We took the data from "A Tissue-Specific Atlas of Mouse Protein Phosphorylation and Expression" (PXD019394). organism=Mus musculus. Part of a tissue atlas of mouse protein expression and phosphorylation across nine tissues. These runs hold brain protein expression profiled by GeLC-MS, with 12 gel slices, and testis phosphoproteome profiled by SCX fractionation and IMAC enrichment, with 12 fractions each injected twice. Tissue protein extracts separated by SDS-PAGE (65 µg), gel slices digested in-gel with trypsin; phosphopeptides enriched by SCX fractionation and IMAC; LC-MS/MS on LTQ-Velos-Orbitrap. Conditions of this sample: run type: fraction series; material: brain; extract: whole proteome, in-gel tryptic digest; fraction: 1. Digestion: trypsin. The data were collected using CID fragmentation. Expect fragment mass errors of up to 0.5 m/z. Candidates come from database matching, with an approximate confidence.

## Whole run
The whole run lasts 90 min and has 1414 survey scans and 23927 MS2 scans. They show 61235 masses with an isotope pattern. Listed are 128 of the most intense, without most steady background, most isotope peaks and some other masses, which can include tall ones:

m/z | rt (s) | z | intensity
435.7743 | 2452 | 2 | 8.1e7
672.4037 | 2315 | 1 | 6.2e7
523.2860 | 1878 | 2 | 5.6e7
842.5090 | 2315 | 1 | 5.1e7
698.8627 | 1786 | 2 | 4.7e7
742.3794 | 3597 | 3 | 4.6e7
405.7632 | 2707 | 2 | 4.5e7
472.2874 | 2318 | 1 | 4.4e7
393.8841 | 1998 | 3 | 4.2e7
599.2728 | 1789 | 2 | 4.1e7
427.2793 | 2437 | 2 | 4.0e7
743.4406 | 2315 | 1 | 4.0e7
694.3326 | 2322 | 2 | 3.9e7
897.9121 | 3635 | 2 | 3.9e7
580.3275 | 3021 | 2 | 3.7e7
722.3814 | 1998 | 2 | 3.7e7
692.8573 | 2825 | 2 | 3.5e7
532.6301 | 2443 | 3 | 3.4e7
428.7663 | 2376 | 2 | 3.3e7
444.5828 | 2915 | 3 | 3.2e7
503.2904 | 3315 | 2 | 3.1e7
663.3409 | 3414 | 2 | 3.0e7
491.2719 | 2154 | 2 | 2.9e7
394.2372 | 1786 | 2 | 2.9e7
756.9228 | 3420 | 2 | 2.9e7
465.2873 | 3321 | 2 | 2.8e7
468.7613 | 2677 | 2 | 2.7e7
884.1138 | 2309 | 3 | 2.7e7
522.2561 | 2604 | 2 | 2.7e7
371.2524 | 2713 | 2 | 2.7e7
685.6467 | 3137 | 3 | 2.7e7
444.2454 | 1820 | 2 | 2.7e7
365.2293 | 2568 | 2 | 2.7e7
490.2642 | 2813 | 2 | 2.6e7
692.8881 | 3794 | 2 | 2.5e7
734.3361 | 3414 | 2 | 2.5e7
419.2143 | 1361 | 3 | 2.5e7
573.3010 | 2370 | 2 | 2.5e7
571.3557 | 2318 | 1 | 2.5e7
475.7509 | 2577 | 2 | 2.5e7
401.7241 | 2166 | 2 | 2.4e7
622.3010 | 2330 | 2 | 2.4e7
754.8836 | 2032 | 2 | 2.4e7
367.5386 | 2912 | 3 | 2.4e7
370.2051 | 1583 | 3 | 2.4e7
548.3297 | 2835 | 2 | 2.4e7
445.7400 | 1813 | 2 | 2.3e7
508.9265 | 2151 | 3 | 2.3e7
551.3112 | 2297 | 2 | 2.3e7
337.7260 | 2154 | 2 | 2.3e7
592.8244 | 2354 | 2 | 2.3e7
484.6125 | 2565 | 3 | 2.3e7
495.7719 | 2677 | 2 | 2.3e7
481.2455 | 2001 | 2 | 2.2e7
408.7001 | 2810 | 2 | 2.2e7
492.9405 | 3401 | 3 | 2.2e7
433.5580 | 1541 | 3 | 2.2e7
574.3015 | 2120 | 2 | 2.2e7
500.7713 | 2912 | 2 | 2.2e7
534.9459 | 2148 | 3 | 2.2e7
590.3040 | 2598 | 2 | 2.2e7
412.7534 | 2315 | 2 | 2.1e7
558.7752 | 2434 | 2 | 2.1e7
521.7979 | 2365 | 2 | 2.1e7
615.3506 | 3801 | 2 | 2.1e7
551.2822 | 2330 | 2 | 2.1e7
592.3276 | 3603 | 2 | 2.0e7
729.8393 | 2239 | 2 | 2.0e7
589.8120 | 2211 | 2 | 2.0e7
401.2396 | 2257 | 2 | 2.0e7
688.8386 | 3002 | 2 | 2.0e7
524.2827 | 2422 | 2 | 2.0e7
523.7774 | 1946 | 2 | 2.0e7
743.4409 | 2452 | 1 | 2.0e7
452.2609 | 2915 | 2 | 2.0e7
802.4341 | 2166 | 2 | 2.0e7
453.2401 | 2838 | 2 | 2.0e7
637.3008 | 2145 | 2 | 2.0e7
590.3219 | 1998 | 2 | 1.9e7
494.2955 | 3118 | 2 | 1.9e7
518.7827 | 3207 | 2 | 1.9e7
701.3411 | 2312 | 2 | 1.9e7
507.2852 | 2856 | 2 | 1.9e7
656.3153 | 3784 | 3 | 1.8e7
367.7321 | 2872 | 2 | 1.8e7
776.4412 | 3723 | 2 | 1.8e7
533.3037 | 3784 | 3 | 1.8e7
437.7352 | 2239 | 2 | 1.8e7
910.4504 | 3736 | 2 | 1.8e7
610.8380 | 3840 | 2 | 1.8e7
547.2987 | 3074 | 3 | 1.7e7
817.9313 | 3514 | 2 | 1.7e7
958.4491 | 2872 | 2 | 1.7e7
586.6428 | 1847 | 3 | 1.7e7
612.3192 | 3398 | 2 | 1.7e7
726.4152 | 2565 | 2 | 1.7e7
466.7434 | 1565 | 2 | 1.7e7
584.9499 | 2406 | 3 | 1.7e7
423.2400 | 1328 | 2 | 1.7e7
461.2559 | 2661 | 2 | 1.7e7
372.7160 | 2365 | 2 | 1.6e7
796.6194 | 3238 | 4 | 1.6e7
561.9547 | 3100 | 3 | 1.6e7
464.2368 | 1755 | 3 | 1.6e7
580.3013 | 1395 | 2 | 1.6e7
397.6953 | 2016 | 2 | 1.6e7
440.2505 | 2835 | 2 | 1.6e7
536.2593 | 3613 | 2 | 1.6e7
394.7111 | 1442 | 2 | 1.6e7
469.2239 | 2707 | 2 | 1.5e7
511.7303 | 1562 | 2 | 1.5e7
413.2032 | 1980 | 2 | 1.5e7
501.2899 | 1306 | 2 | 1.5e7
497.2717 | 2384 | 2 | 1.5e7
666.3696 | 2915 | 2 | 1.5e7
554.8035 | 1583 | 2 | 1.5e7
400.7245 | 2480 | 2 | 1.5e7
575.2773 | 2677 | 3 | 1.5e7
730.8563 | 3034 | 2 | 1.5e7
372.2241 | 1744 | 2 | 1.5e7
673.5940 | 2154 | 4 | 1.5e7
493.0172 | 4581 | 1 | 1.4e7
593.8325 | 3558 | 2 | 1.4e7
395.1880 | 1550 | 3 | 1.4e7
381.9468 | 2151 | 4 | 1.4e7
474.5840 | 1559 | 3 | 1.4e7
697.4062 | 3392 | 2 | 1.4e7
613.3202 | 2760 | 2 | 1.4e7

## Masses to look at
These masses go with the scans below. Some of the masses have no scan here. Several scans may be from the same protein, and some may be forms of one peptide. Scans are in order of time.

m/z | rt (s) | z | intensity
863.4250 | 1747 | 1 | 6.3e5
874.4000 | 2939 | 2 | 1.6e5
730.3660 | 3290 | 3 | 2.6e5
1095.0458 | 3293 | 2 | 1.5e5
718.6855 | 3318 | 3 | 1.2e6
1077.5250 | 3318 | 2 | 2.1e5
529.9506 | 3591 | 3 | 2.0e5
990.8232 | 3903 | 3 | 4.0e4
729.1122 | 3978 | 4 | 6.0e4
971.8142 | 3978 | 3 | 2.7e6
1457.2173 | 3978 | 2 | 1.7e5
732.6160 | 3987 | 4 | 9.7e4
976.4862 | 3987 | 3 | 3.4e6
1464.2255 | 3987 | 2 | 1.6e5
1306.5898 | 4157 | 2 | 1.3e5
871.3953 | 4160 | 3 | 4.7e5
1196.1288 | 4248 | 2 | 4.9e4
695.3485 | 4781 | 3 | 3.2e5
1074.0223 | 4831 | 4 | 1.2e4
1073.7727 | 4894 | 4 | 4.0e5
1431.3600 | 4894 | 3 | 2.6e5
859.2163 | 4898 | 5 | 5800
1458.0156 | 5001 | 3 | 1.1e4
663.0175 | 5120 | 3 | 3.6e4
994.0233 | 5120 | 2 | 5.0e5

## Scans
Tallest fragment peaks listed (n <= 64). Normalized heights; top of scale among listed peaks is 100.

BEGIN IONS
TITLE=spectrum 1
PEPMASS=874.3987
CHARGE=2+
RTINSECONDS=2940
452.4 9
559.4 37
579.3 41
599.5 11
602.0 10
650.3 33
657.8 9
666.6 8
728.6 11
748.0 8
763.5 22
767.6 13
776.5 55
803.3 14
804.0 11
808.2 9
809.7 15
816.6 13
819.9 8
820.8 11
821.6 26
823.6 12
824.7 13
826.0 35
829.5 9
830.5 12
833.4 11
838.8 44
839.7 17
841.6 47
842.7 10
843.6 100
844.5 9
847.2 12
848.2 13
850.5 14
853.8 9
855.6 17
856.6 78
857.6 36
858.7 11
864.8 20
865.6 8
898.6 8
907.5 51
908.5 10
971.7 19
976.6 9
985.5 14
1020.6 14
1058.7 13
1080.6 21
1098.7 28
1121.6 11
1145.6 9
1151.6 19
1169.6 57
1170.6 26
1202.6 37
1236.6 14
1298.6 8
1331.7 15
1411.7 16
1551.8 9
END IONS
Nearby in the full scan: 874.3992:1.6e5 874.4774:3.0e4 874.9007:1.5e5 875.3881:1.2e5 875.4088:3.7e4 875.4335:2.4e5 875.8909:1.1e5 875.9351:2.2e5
Best candidate: SPQAQDTLGSLAGGQTGC(+57.02), 99%
From: Microtubule-associated protein 1A (Map1a, Q9QYR6)
What each peak is:
579.3  y6
650.3  y7
763.5  y8
850.5  y9
907.5  y10
1020.6  y11
1121.6  y12
1236.6  y13
841.6  b8
898.6  b9
985.5  b10
1098.7  b11
1169.6  b12
1411.7  b15
1080.6  b11-H2O
1151.6  b12-H2O
1551.8  b17-H2O
842.7  b8 M+1
908.5  y10 M+1
1170.6  b12 M+1

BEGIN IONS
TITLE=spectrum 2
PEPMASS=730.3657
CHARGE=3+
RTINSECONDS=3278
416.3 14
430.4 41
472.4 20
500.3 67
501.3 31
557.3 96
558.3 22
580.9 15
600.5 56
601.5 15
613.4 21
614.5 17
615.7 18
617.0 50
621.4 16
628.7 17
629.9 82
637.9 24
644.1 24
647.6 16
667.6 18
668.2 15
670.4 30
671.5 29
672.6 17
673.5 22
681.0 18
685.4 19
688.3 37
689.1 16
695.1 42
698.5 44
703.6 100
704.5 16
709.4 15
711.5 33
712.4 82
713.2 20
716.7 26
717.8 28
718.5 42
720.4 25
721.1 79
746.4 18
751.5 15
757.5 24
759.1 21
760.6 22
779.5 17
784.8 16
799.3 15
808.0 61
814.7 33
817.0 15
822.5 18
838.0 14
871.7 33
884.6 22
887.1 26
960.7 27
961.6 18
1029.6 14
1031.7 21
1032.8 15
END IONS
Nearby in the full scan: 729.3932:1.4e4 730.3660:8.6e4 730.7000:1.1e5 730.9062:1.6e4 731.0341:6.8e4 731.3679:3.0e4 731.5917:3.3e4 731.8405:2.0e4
Best candidate: AVVFETGE(+57.02)AGAASGAGSLPGEVR, 25%; else AVVFE(+57.02)TGEAGAASGAGSLPGEVR, 5%; else (+57.02)-AVVFETGEAGAASGAGSLPGEVR, 5%; else none of these, 65%
From: Microtubule-associated protein 1A (Map1a, Q9QYR6), if the peptide is right
What each peak is under the best match:
557.3  y5
670.4  y6
757.5  y7
814.7  y8
1029.6  y11
822.5  y18 2+
887.1  y19 2+
960.7  y20 2+
580.9  b12 2+
688.3  b15 2+
760.6  b17 2+
817.0  b18 2+
808.0  b18-H2O 2+
558.3  y5 M+1

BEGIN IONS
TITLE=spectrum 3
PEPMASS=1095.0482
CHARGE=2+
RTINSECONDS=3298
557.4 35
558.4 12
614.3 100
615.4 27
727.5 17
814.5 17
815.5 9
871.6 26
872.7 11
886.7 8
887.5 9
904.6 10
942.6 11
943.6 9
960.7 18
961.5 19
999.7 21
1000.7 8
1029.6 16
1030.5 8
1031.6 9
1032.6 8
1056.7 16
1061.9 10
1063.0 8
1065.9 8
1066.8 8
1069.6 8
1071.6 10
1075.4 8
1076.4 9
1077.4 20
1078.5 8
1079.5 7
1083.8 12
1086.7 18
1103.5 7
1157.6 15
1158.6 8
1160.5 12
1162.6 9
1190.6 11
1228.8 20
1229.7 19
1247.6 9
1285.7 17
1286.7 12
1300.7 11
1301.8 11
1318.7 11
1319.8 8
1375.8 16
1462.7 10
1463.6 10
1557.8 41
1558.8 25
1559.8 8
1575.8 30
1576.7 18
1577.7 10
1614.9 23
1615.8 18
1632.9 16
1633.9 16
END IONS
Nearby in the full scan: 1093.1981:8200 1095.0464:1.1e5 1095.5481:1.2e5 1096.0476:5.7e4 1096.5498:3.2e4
Best candidate: AVVFETGEAGAASGAGSLPGE(+57.02)VR, 70%; else none of these, 30%
From: Microtubule-associated protein 1A (Map1a, Q9QYR6), if the peptide is right
What each peak is:
614.3  y5
727.5  y6
814.5  y7
871.6  y8
942.6  y9
999.7  y10
1086.7  y11
1157.6  y12
1228.8  y13
1285.7  y14
960.7  y20 2+
904.6  b9
961.5  b10
1032.6  b11
1103.5  b12
1190.6  b13
1247.6  b14
1318.7  b15
1375.8  b16
1462.7  b17
1575.8  b18
1069.6  y11-NH3
1300.7  b15-H2O
1557.8  b18-H2O
615.4  y5 M+1
872.7  y8 M+1
1000.7  y10 M+1
1158.6  y12 M+1
1286.7  y14 M+1
1301.8  b15-H2O M+1
1319.8  b15 M+1
1463.6  b17 M+1
1558.8  b18-H2O M+1
1576.7  b18 M+1

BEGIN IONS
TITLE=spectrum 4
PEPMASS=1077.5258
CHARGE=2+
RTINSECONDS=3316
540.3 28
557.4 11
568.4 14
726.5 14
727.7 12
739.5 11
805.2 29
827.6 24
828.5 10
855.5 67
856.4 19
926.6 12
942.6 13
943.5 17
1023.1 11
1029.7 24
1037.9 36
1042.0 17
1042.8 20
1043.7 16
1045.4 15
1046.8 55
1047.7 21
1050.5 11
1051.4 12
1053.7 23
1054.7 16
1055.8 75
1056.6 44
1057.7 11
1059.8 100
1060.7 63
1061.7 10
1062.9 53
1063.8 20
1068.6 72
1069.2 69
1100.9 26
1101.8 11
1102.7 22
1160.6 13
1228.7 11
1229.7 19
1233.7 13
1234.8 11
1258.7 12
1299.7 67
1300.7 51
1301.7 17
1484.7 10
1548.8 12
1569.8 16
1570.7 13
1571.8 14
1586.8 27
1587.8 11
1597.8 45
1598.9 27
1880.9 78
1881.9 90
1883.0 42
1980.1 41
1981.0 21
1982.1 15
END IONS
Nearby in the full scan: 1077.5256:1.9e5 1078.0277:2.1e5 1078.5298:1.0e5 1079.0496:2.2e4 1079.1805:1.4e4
Best candidate: AVVFETGEAGAASGAGSLPGEVR + a sodium ion in place of a proton (+21.982 Da) (site open), 90%
From: Microtubule-associated protein 1A (Map1a, Q9QYR6)
What each peak is:
557.4  y5
942.6  y10
1029.7  y11
1100.9  y12
1228.7  y14
1299.7  y15
1586.8  y18
568.4  b5
726.5  b7
855.5  b8
926.6  b9
1484.7  b17
1597.8  b18
1880.9  b21
1980.1  b22
739.5  y7-H2O
827.6  a8
540.3  a5 or y5-NH3
1569.8  y18-NH3 or a18
1068.6  p-H2O 2+
856.4  b8 M+1
1101.8  y12 M+1
1300.7  y15 M+1
1587.8  y18 M+1
1598.9  b18 M+1
1881.9  b21 M+1
1981.0  b22 M+1

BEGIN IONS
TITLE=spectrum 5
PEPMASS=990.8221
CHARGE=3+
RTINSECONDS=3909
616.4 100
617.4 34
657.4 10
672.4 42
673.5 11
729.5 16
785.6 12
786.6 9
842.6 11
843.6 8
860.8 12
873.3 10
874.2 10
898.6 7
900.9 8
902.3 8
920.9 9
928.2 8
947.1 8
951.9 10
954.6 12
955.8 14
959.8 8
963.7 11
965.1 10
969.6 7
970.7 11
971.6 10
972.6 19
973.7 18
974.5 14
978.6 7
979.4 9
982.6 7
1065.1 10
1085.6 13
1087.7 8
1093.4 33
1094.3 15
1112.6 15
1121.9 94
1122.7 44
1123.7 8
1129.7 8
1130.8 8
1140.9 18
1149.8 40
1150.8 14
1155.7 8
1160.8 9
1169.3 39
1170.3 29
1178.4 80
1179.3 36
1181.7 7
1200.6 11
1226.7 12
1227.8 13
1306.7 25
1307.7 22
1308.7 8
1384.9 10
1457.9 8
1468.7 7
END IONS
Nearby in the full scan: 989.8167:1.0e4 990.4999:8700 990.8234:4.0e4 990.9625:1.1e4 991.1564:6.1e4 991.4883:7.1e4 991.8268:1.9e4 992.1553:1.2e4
Best candidate: (+57.02)-SPQAQDTLGSLAGGQTGC(+57.02)TIQLLPEQDK, 30%; else SPQAQD(+57.02)TLGSLAGGQTGC(+57.02)TIQLLPEQDK, 10%; else none of these, 60%
From: Microtubule-associated protein 1A (Map1a, Q9QYR6), if the peptide is right
What each peak is under the best match:
616.4  y5
729.5  y6
842.6  y7
970.7  y8
873.3  y16 2+
965.1  y18 2+
1093.4  y21 2+
898.6  b8
955.8  b9
1155.7  b11
1468.7  b15
1065.1  b21 2+
1121.9  b22 2+
1178.4  b23 2+
1384.9  y12-NH3
1169.3  b23-H2O 2+
785.6  b7 or b16 2+
1226.7  b12 or b24 2+
617.4  y5 M+1

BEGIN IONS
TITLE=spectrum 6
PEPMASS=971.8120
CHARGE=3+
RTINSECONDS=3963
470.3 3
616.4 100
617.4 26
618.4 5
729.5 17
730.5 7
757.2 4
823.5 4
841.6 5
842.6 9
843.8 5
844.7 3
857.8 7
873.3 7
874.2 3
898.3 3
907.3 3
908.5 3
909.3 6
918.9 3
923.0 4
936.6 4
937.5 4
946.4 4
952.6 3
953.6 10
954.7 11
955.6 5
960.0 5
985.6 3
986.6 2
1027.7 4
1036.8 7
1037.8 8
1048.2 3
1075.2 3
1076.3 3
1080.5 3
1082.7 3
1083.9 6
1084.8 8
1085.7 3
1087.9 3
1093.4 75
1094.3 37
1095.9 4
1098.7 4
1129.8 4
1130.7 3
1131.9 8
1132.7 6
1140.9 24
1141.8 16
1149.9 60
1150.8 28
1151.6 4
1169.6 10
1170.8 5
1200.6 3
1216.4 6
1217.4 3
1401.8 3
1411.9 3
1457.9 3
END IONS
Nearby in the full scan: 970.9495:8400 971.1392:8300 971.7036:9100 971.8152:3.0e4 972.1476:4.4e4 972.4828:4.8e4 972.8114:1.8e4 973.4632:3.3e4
Compared with scan 1, the neutral mass is about 1165.63 Da heavier. Shared peaks include that scan's b8, b10, b11, b12 and b15.
Best candidate: SPQAQDTLGSLAGGQTGC(+57.02)TIQLLPEQDK, 90%
From: Microtubule-associated protein 1A (Map1a, Q9QYR6)
What each peak is:
616.4  y5
729.5  y6
842.6  y7
1401.8  y12
873.3  y16 2+
841.6  b8
985.6  b10
1098.7  b11
1169.6  b12
1411.9  b15
1093.4  b22 2+
1149.9  b23 2+
952.6  y8-H2O
953.6  y8-NH3
823.5  b8-H2O
1140.9  b23-H2O 2+
617.4  y5 M+1
730.5  y6 M+1
843.8  y7 M+1
1170.8  b12 M+1

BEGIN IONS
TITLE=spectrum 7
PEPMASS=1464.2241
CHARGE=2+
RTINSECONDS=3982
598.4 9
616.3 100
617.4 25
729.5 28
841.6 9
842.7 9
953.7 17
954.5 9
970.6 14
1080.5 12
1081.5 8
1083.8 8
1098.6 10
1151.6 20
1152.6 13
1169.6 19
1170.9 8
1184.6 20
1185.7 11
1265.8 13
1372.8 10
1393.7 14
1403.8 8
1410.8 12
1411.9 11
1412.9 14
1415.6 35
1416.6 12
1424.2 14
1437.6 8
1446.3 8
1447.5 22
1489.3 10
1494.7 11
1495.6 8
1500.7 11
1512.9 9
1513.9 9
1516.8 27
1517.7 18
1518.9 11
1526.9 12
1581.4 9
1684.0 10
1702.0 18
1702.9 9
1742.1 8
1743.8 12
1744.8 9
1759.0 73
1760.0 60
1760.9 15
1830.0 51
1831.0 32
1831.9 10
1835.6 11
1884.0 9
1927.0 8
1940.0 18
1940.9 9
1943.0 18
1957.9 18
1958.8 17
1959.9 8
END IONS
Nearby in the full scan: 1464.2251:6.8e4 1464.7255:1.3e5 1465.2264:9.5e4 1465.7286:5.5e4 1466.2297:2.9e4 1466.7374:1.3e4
Best candidate: SPQAQDTLGSLAGGQTGC(+71.04)TIQLLPEQDK, 40%; else none of these, 60%
From: Microtubule-associated protein 1A (Map1a, Q9QYR6), if the peptide is right
What each peak is:
616.3  y5
729.5  y6
970.6  y8
1083.8  y9
1184.6  y10
1415.6  y12
1516.8  y13
1702.0  y15
1759.0  y16
1830.0  y17
1943.0  y18
841.6  b8
1098.6  b11
1169.6  b12
1512.9  b16
1743.8  b18
1957.9  b20
598.4  y5-H2O
1080.5  b11-H2O
1151.6  b12-H2O
1393.7  b15-H2O
1494.7  b16-H2O
1940.0  b20-H2O
842.7  y7 or y15-H2O 2+
617.4  y5 M+1
1185.7  y10 M+1
1416.6  y12 M+1
1495.6  b16-H2O M+1
1513.9  b16 M+1
1517.7  y13 M+1
1702.9  y15 M+1
1744.8  b18 M+1
1760.0  y16 M+1
1831.0  y17 M+1
1958.8  b20 M+1

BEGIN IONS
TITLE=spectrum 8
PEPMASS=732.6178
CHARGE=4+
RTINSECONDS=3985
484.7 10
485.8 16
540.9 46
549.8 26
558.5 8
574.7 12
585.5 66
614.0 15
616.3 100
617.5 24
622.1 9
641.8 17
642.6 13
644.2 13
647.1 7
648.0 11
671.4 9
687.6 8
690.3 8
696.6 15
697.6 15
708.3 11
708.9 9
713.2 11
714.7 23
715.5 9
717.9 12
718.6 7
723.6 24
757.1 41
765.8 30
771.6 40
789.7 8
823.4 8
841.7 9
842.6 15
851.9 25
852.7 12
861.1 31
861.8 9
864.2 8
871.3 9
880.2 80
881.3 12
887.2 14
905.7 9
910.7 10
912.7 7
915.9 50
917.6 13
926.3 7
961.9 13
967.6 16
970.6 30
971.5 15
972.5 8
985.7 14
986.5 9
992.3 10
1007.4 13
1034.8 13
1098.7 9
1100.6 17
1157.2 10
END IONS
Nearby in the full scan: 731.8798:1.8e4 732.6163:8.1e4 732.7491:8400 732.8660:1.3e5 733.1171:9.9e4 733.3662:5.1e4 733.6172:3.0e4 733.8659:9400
Best candidate: SPQAQDTLGSLAGGQTGC(+71.04)TIQLLPEQDK, 35%; else none of these, 65%
From: Microtubule-associated protein 1A (Map1a, Q9QYR6), if the peptide is right
What each peak is:
616.3  y5
842.6  y7
970.6  y8
851.9  y15 2+
880.2  y16 2+
915.9  y17 2+
841.7  b8
985.7  b10
1098.7  b11
585.5  b12 2+
757.1  b16 2+
967.6  b10-H2O
823.4  y14 2+ or b8-H2O
617.5  y5 M+1
971.5  y8 M+1
986.5  b10 M+1

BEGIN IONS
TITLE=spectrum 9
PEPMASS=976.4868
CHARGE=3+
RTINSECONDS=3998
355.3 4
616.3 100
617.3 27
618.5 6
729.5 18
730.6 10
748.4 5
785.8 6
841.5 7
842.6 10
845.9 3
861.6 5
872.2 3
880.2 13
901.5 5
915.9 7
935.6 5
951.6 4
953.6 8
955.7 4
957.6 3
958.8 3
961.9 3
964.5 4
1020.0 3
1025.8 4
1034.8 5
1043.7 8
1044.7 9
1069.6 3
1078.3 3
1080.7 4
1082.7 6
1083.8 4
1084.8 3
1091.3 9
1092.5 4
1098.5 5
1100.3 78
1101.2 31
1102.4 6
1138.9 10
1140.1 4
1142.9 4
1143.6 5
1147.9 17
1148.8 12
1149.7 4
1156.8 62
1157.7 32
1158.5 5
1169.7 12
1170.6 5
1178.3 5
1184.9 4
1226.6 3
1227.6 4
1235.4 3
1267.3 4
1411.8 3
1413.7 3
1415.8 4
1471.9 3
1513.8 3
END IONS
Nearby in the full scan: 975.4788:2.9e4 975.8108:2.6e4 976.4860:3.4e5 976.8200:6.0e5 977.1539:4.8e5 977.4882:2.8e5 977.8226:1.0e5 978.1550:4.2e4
Best candidate: SPQAQDTLGSLAGGQTGC(+71.04)TIQLLPEQDK, 40%; else none of these, 60%
From: Microtubule-associated protein 1A (Map1a, Q9QYR6), if the peptide is right
What each peak is:
616.3  y5
729.5  y6
842.6  y7
1184.9  y10
1415.8  y12
880.2  y16 2+
841.5  b8
1169.7  b12
1226.6  b13
1411.8  b15
1043.7  b21 2+
1100.3  b22 2+
1156.8  b23 2+
953.6  y8-NH3
1080.7  b11-H2O
1091.3  b22-H2O 2+
1147.9  b23-H2O 2+
957.6  a10
617.3  y5 M+1
730.6  y6 M+1
1170.6  b12 M+1

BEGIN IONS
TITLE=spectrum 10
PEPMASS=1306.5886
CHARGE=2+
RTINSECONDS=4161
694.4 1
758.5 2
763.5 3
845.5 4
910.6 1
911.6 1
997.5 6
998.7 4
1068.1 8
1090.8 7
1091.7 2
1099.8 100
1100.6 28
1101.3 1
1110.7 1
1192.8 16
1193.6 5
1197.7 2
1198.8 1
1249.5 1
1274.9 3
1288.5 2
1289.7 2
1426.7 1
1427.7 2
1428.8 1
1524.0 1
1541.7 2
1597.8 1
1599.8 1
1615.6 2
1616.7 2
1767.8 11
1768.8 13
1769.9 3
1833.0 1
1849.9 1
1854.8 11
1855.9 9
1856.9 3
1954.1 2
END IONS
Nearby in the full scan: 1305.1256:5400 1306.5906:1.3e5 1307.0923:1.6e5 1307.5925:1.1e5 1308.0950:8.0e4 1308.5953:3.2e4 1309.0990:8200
Best candidate: DLWPM(+15.99)VSPEDTQSLSFSEESPSK, 99%
From: Microtubule-associated protein 1A (Map1a, Q9QYR6)
What each peak is:
763.5  y7
910.6  y8
997.5  y9
1110.7  y10
1197.7  y11
1767.8  y16
1854.8  y17
1099.8  y20 2+
1192.8  y21 2+
758.5  b6
845.5  b7
1849.9  b16
1090.8  y20-H2O 2+
1597.8  b14-H2O
998.7  y9 M+1
1198.8  y11 M+1
1768.8  y16 M+1
1855.9  y17 M+1

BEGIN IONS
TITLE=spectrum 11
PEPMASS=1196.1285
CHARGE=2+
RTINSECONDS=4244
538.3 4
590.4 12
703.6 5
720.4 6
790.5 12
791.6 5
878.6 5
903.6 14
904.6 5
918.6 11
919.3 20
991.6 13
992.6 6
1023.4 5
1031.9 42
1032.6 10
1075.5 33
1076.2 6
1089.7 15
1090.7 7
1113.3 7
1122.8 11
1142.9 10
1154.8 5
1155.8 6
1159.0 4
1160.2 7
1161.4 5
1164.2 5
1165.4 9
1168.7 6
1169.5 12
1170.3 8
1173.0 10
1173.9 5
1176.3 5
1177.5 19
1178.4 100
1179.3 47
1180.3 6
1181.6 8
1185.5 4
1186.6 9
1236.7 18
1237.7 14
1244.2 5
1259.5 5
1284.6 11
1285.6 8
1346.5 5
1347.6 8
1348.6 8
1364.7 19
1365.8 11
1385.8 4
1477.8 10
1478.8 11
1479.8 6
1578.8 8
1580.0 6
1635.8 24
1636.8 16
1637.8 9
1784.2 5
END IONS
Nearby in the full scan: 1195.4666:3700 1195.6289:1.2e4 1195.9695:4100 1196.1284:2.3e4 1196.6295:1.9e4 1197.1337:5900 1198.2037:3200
Best candidate: QLSPESLGTLQFGELSLGKEEK with an M+1 precursor, 95%
From: Microtubule-associated protein 1A (Map1a, Q9QYR6)
What each peak is:
590.4  y5
703.6  y6
790.5  y7
903.6  y8
1032.6  y9
1089.7  y10
1236.7  y11
1364.7  y12
1477.8  y13
1578.8  y14
1635.8  y15
918.6  y17 2+
1031.9  y19 2+
1075.5  y20 2+
1154.8  b11
538.3  b5-NH3
1122.8  b21 2+ or y21-H2O 2+
1186.6  p-H2O 2+
791.6  y7 M+1
904.6  y8 M+1
1090.7  y10 M+1
1237.7  y11 M+1
1365.8  y12 M+1
1478.8  y13 M+1
1580.0  y14 M+1
1636.8  y15 M+1

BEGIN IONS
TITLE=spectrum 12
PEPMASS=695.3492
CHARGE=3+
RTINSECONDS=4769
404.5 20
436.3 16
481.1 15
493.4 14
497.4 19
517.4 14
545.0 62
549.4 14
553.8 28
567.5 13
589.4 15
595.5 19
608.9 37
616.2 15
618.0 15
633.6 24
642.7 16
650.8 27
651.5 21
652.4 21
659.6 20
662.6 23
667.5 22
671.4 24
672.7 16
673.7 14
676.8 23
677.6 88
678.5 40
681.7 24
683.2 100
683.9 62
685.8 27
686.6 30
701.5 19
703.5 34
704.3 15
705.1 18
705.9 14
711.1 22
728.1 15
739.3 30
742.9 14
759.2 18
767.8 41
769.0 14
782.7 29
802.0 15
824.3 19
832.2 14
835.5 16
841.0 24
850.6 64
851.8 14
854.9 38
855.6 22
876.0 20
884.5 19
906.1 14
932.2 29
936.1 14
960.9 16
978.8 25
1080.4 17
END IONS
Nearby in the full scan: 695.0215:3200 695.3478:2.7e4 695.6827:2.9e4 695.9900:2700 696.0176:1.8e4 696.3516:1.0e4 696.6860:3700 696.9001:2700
Best candidate: QLS(+79.97)PESLGTLQFGELSLGK, 70%; else none of these, 30%
From: Microtubule-associated protein 1A (Map1a, Q9QYR6), if the peptide is right
What each peak is:
404.5  y4
517.4  y5
703.5  y7
850.6  y8
835.5  b7
497.4  b9 2+
618.0  b11 2+
841.0  b15 2+
884.5  b16 2+
545.0  b10-H2O 2+
608.9  b11-H2O 2+
642.7  b12-H3PO4 2+
978.8  y18 2+ or y9
851.8  y8 M+1

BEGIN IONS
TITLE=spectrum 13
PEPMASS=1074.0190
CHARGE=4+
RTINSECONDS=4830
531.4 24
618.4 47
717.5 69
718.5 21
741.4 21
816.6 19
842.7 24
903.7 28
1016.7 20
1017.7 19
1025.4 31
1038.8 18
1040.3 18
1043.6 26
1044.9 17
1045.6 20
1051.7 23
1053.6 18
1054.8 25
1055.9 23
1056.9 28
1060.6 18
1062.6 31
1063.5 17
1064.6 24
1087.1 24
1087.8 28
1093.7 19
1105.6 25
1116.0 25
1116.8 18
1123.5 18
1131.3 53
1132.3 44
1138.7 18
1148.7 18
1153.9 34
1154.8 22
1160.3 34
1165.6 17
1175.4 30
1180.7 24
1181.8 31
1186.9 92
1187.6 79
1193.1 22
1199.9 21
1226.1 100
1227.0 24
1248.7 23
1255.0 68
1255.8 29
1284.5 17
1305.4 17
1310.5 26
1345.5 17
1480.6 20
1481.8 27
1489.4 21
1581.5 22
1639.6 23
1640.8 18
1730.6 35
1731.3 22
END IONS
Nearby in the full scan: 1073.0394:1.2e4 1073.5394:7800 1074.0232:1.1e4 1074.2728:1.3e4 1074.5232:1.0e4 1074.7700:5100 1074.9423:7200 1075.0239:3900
Best candidate: TQEPAEPQKDELLGFTDQSFSPEDAESLSVLSVVSPDTAK with an M+1 precursor, 35%; else TQ(+0.98)EPAEPQKDELLGFTDQSFSPEDAESLSVLSVVSPDTAK, 20%; else TQEPAEPQ(+0.98)KDELLGFTDQSFSPEDAESLSVLSVVSPDTAK, 15%; else TQEPAEPQKDELLGFTDQ(+0.98)SFSPEDAESLSVLSVVSPDTAK, 5%; else none of these, 25%
From: Microtubule-associated protein 1A (Map1a, Q9QYR6)
What each peak is under the best match:
531.4  y5
618.4  y6
717.5  y7
816.6  y8
903.7  y9
1016.7  y10
1116.0  y11
1255.0  y24 2+
1305.4  y25 2+
842.7  b15 2+
1175.4  b21 2+
1489.4  b27 2+
718.5  y7 M+1

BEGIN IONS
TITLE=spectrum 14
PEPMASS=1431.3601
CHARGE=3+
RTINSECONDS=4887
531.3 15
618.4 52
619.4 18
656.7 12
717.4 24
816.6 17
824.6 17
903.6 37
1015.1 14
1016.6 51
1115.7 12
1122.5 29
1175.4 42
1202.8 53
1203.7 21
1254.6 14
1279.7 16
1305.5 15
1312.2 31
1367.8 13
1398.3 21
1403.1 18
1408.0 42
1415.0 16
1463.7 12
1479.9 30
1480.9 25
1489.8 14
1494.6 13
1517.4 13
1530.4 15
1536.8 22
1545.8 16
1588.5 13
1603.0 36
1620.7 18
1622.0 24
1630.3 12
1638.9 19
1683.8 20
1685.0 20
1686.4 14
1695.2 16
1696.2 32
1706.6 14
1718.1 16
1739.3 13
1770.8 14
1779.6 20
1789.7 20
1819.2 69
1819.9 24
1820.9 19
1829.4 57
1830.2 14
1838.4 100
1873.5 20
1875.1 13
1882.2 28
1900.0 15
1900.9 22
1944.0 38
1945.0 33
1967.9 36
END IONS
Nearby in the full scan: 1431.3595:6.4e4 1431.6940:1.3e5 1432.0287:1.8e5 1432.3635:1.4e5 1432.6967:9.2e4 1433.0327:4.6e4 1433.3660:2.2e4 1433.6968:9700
Best candidate: TQEPAEPQKDELLGFTDQSFSPEDAESLSVLSVVSPDTAK, 99%
From: Microtubule-associated protein 1A (Map1a, Q9QYR6)
What each peak is:
531.3  y5
618.4  y6
717.4  y7
816.6  y8
903.6  y9
1016.6  y10
1115.7  y11
1202.8  y12
1603.0  y16
1718.1  y17
1944.0  y19
1254.6  y24 2+
1305.5  y25 2+
1463.7  y28 2+
1706.6  y32 2+
1770.8  y33 2+
1819.2  y34 2+
1967.9  y37 2+
1312.2  y37 3+
1479.9  b13
1536.8  b14
1683.8  b15
1900.0  b17
1175.4  b21 2+
1545.8  b28 2+
1638.9  b30 2+
1838.4  b34 2+
1686.4  b31-H2O 2+
1779.6  b33-H2O 2+
619.4  y6 M+1
1203.7  y12 M+1
1480.9  b13 M+1
1945.0  y19 M+1

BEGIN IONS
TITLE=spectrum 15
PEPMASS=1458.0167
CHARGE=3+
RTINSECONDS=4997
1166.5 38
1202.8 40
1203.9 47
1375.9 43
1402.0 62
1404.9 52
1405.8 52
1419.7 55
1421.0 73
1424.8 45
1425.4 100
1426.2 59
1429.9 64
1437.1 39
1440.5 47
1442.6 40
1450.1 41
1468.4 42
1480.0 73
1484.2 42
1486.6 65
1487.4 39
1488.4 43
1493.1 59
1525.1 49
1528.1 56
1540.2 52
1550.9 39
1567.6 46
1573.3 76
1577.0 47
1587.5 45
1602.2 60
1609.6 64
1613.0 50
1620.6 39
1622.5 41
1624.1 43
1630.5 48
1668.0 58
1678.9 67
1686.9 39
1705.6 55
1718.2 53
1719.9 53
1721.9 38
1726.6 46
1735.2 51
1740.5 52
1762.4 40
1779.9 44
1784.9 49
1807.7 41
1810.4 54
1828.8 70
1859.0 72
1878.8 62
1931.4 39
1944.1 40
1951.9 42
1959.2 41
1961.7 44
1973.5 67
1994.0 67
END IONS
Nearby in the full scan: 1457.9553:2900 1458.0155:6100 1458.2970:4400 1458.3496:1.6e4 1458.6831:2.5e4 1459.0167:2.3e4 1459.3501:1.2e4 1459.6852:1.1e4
Best candidate: TQEPAEPQKDELLGFTDQSFS(+79.97)PEDAESLSVLSVVSPDTAK, 25%; else TQEPAEPQKDELLGFTDQS(+79.97)FSPEDAESLSVLSVVSPDTAK, 10%; else none of these, 65%
From: Microtubule-associated protein 1A (Map1a, Q9QYR6), if the peptide is right
What each peak is under the best match:
1202.8  y12
1944.1  y19
1810.4  y33 2+
1859.0  y34 2+
1959.2  y36 2+
1784.9  b16
1678.9  b30 2+
1425.4  p-H3PO4 3+

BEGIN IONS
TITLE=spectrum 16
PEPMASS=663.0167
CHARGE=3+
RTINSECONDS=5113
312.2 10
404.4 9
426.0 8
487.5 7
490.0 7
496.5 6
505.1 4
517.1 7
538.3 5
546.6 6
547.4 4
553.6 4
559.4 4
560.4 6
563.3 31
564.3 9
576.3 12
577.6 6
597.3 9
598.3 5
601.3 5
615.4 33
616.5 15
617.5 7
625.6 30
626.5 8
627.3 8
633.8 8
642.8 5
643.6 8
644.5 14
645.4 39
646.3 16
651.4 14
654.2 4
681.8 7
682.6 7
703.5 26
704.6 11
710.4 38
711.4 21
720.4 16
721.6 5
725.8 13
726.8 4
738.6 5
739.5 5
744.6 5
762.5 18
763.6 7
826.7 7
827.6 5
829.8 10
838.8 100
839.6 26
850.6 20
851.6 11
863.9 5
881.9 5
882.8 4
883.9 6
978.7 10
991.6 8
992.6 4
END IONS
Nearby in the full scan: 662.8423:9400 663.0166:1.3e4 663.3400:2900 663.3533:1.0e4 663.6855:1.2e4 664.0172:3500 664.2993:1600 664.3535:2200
Best candidate: (-17.03)-QLSPESLGTLQFGELSLGK, 99%
From: Microtubule-associated protein 1A (Map1a, Q9QYR6)
What each peak is:
404.4  y4
703.5  y7
850.6  y8
978.7  y9
490.0  y9 2+
546.6  y10 2+
597.3  y11 2+
625.6  y12 2+
725.8  y14 2+
838.8  y16 2+
312.2  b3
538.3  b5
738.6  b7
829.8  y16-H2O 2+
720.4  b7-H2O
704.6  y7 M+1
721.6  b7-H2O M+1
851.6  y8 M+1

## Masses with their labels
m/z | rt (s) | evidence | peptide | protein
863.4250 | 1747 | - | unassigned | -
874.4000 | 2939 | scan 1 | SPQAQDTLGSLAGGQTGC(+57.02) | Map1a
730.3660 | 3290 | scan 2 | AVVFETGE(+57.02)AGAASGAGSLPGEVR (only a guess) | Map1a, if the peptide is right
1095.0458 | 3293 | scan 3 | AVVFETGEAGAASGAGSLPGE(+57.02)VR (uncertain) | Map1a, if the peptide is right
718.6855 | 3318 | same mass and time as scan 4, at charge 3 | AVVFETGEAGAASGAGSLPGEVR + a sodium ion in place of a proton (+21.982 Da) (site open) | Map1a
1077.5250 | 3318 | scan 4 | AVVFETGEAGAASGAGSLPGEVR + a sodium ion in place of a proton (+21.982 Da) (site open) | Map1a
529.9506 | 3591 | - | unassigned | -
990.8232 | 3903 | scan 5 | (+57.02)-SPQAQDTLGSLAGGQTGC(+57.02)TIQLLPEQDK (only a guess) | Map1a, if the peptide is right
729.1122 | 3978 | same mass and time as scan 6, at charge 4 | SPQAQDTLGSLAGGQTGC(+57.02)TIQLLPEQDK | Map1a
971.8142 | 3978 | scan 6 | SPQAQDTLGSLAGGQTGC(+57.02)TIQLLPEQDK | Map1a
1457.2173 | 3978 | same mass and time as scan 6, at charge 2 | SPQAQDTLGSLAGGQTGC(+57.02)TIQLLPEQDK | Map1a
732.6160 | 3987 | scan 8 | SPQAQDTLGSLAGGQTGC(+71.04)TIQLLPEQDK (only a guess) | Map1a, if the peptide is right
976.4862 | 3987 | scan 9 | SPQAQDTLGSLAGGQTGC(+71.04)TIQLLPEQDK (only a guess) | Map1a, if the peptide is right
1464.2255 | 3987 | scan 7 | SPQAQDTLGSLAGGQTGC(+71.04)TIQLLPEQDK (only a guess) | Map1a, if the peptide is right
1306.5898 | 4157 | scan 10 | DLWPM(+15.99)VSPEDTQSLSFSEESPSK | Map1a
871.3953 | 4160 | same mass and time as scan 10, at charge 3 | DLWPM(+15.99)VSPEDTQSLSFSEESPSK | Map1a
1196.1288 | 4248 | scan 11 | QLSPESLGTLQFGELSLGKEEK with an M+1 precursor | Map1a
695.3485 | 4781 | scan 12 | QLS(+79.97)PESLGTLQFGELSLGK (uncertain) | Map1a, if the peptide is right
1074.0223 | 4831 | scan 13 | TQEPAEPQKDELLGFTDQSFSPEDAESLSVLSVVSPDTAK with an M+1 precursor (modification uncertain) | Map1a
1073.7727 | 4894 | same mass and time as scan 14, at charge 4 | TQEPAEPQKDELLGFTDQSFSPEDAESLSVLSVVSPDTAK | Map1a
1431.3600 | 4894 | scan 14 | TQEPAEPQKDELLGFTDQSFSPEDAESLSVLSVVSPDTAK | Map1a
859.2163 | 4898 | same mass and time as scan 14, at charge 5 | TQEPAEPQKDELLGFTDQSFSPEDAESLSVLSVVSPDTAK | Map1a
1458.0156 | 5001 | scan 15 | TQEPAEPQKDELLGFTDQSFS(+79.97)PEDAESLSVLSVVSPDTAK (only a guess) | Map1a, if the peptide is right
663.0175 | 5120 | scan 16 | (-17.03)-QLSPESLGTLQFGELSLGK | Map1a
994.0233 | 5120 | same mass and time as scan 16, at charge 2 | (-17.03)-QLSPESLGTLQFGELSLGK | Map1a

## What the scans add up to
- Scans 1, 4, 6, 10, 11, 13, 14 and 16: 7 peptides of Microtubule-associated protein 1A (Map1a, Q9QYR6). These scans cover residues 1062-1152, 1171-1193 and 1203-1224 of its 2776 residues. Scans 2, 3, 5, 7, 8, 9, 12 and 15 may belong here too.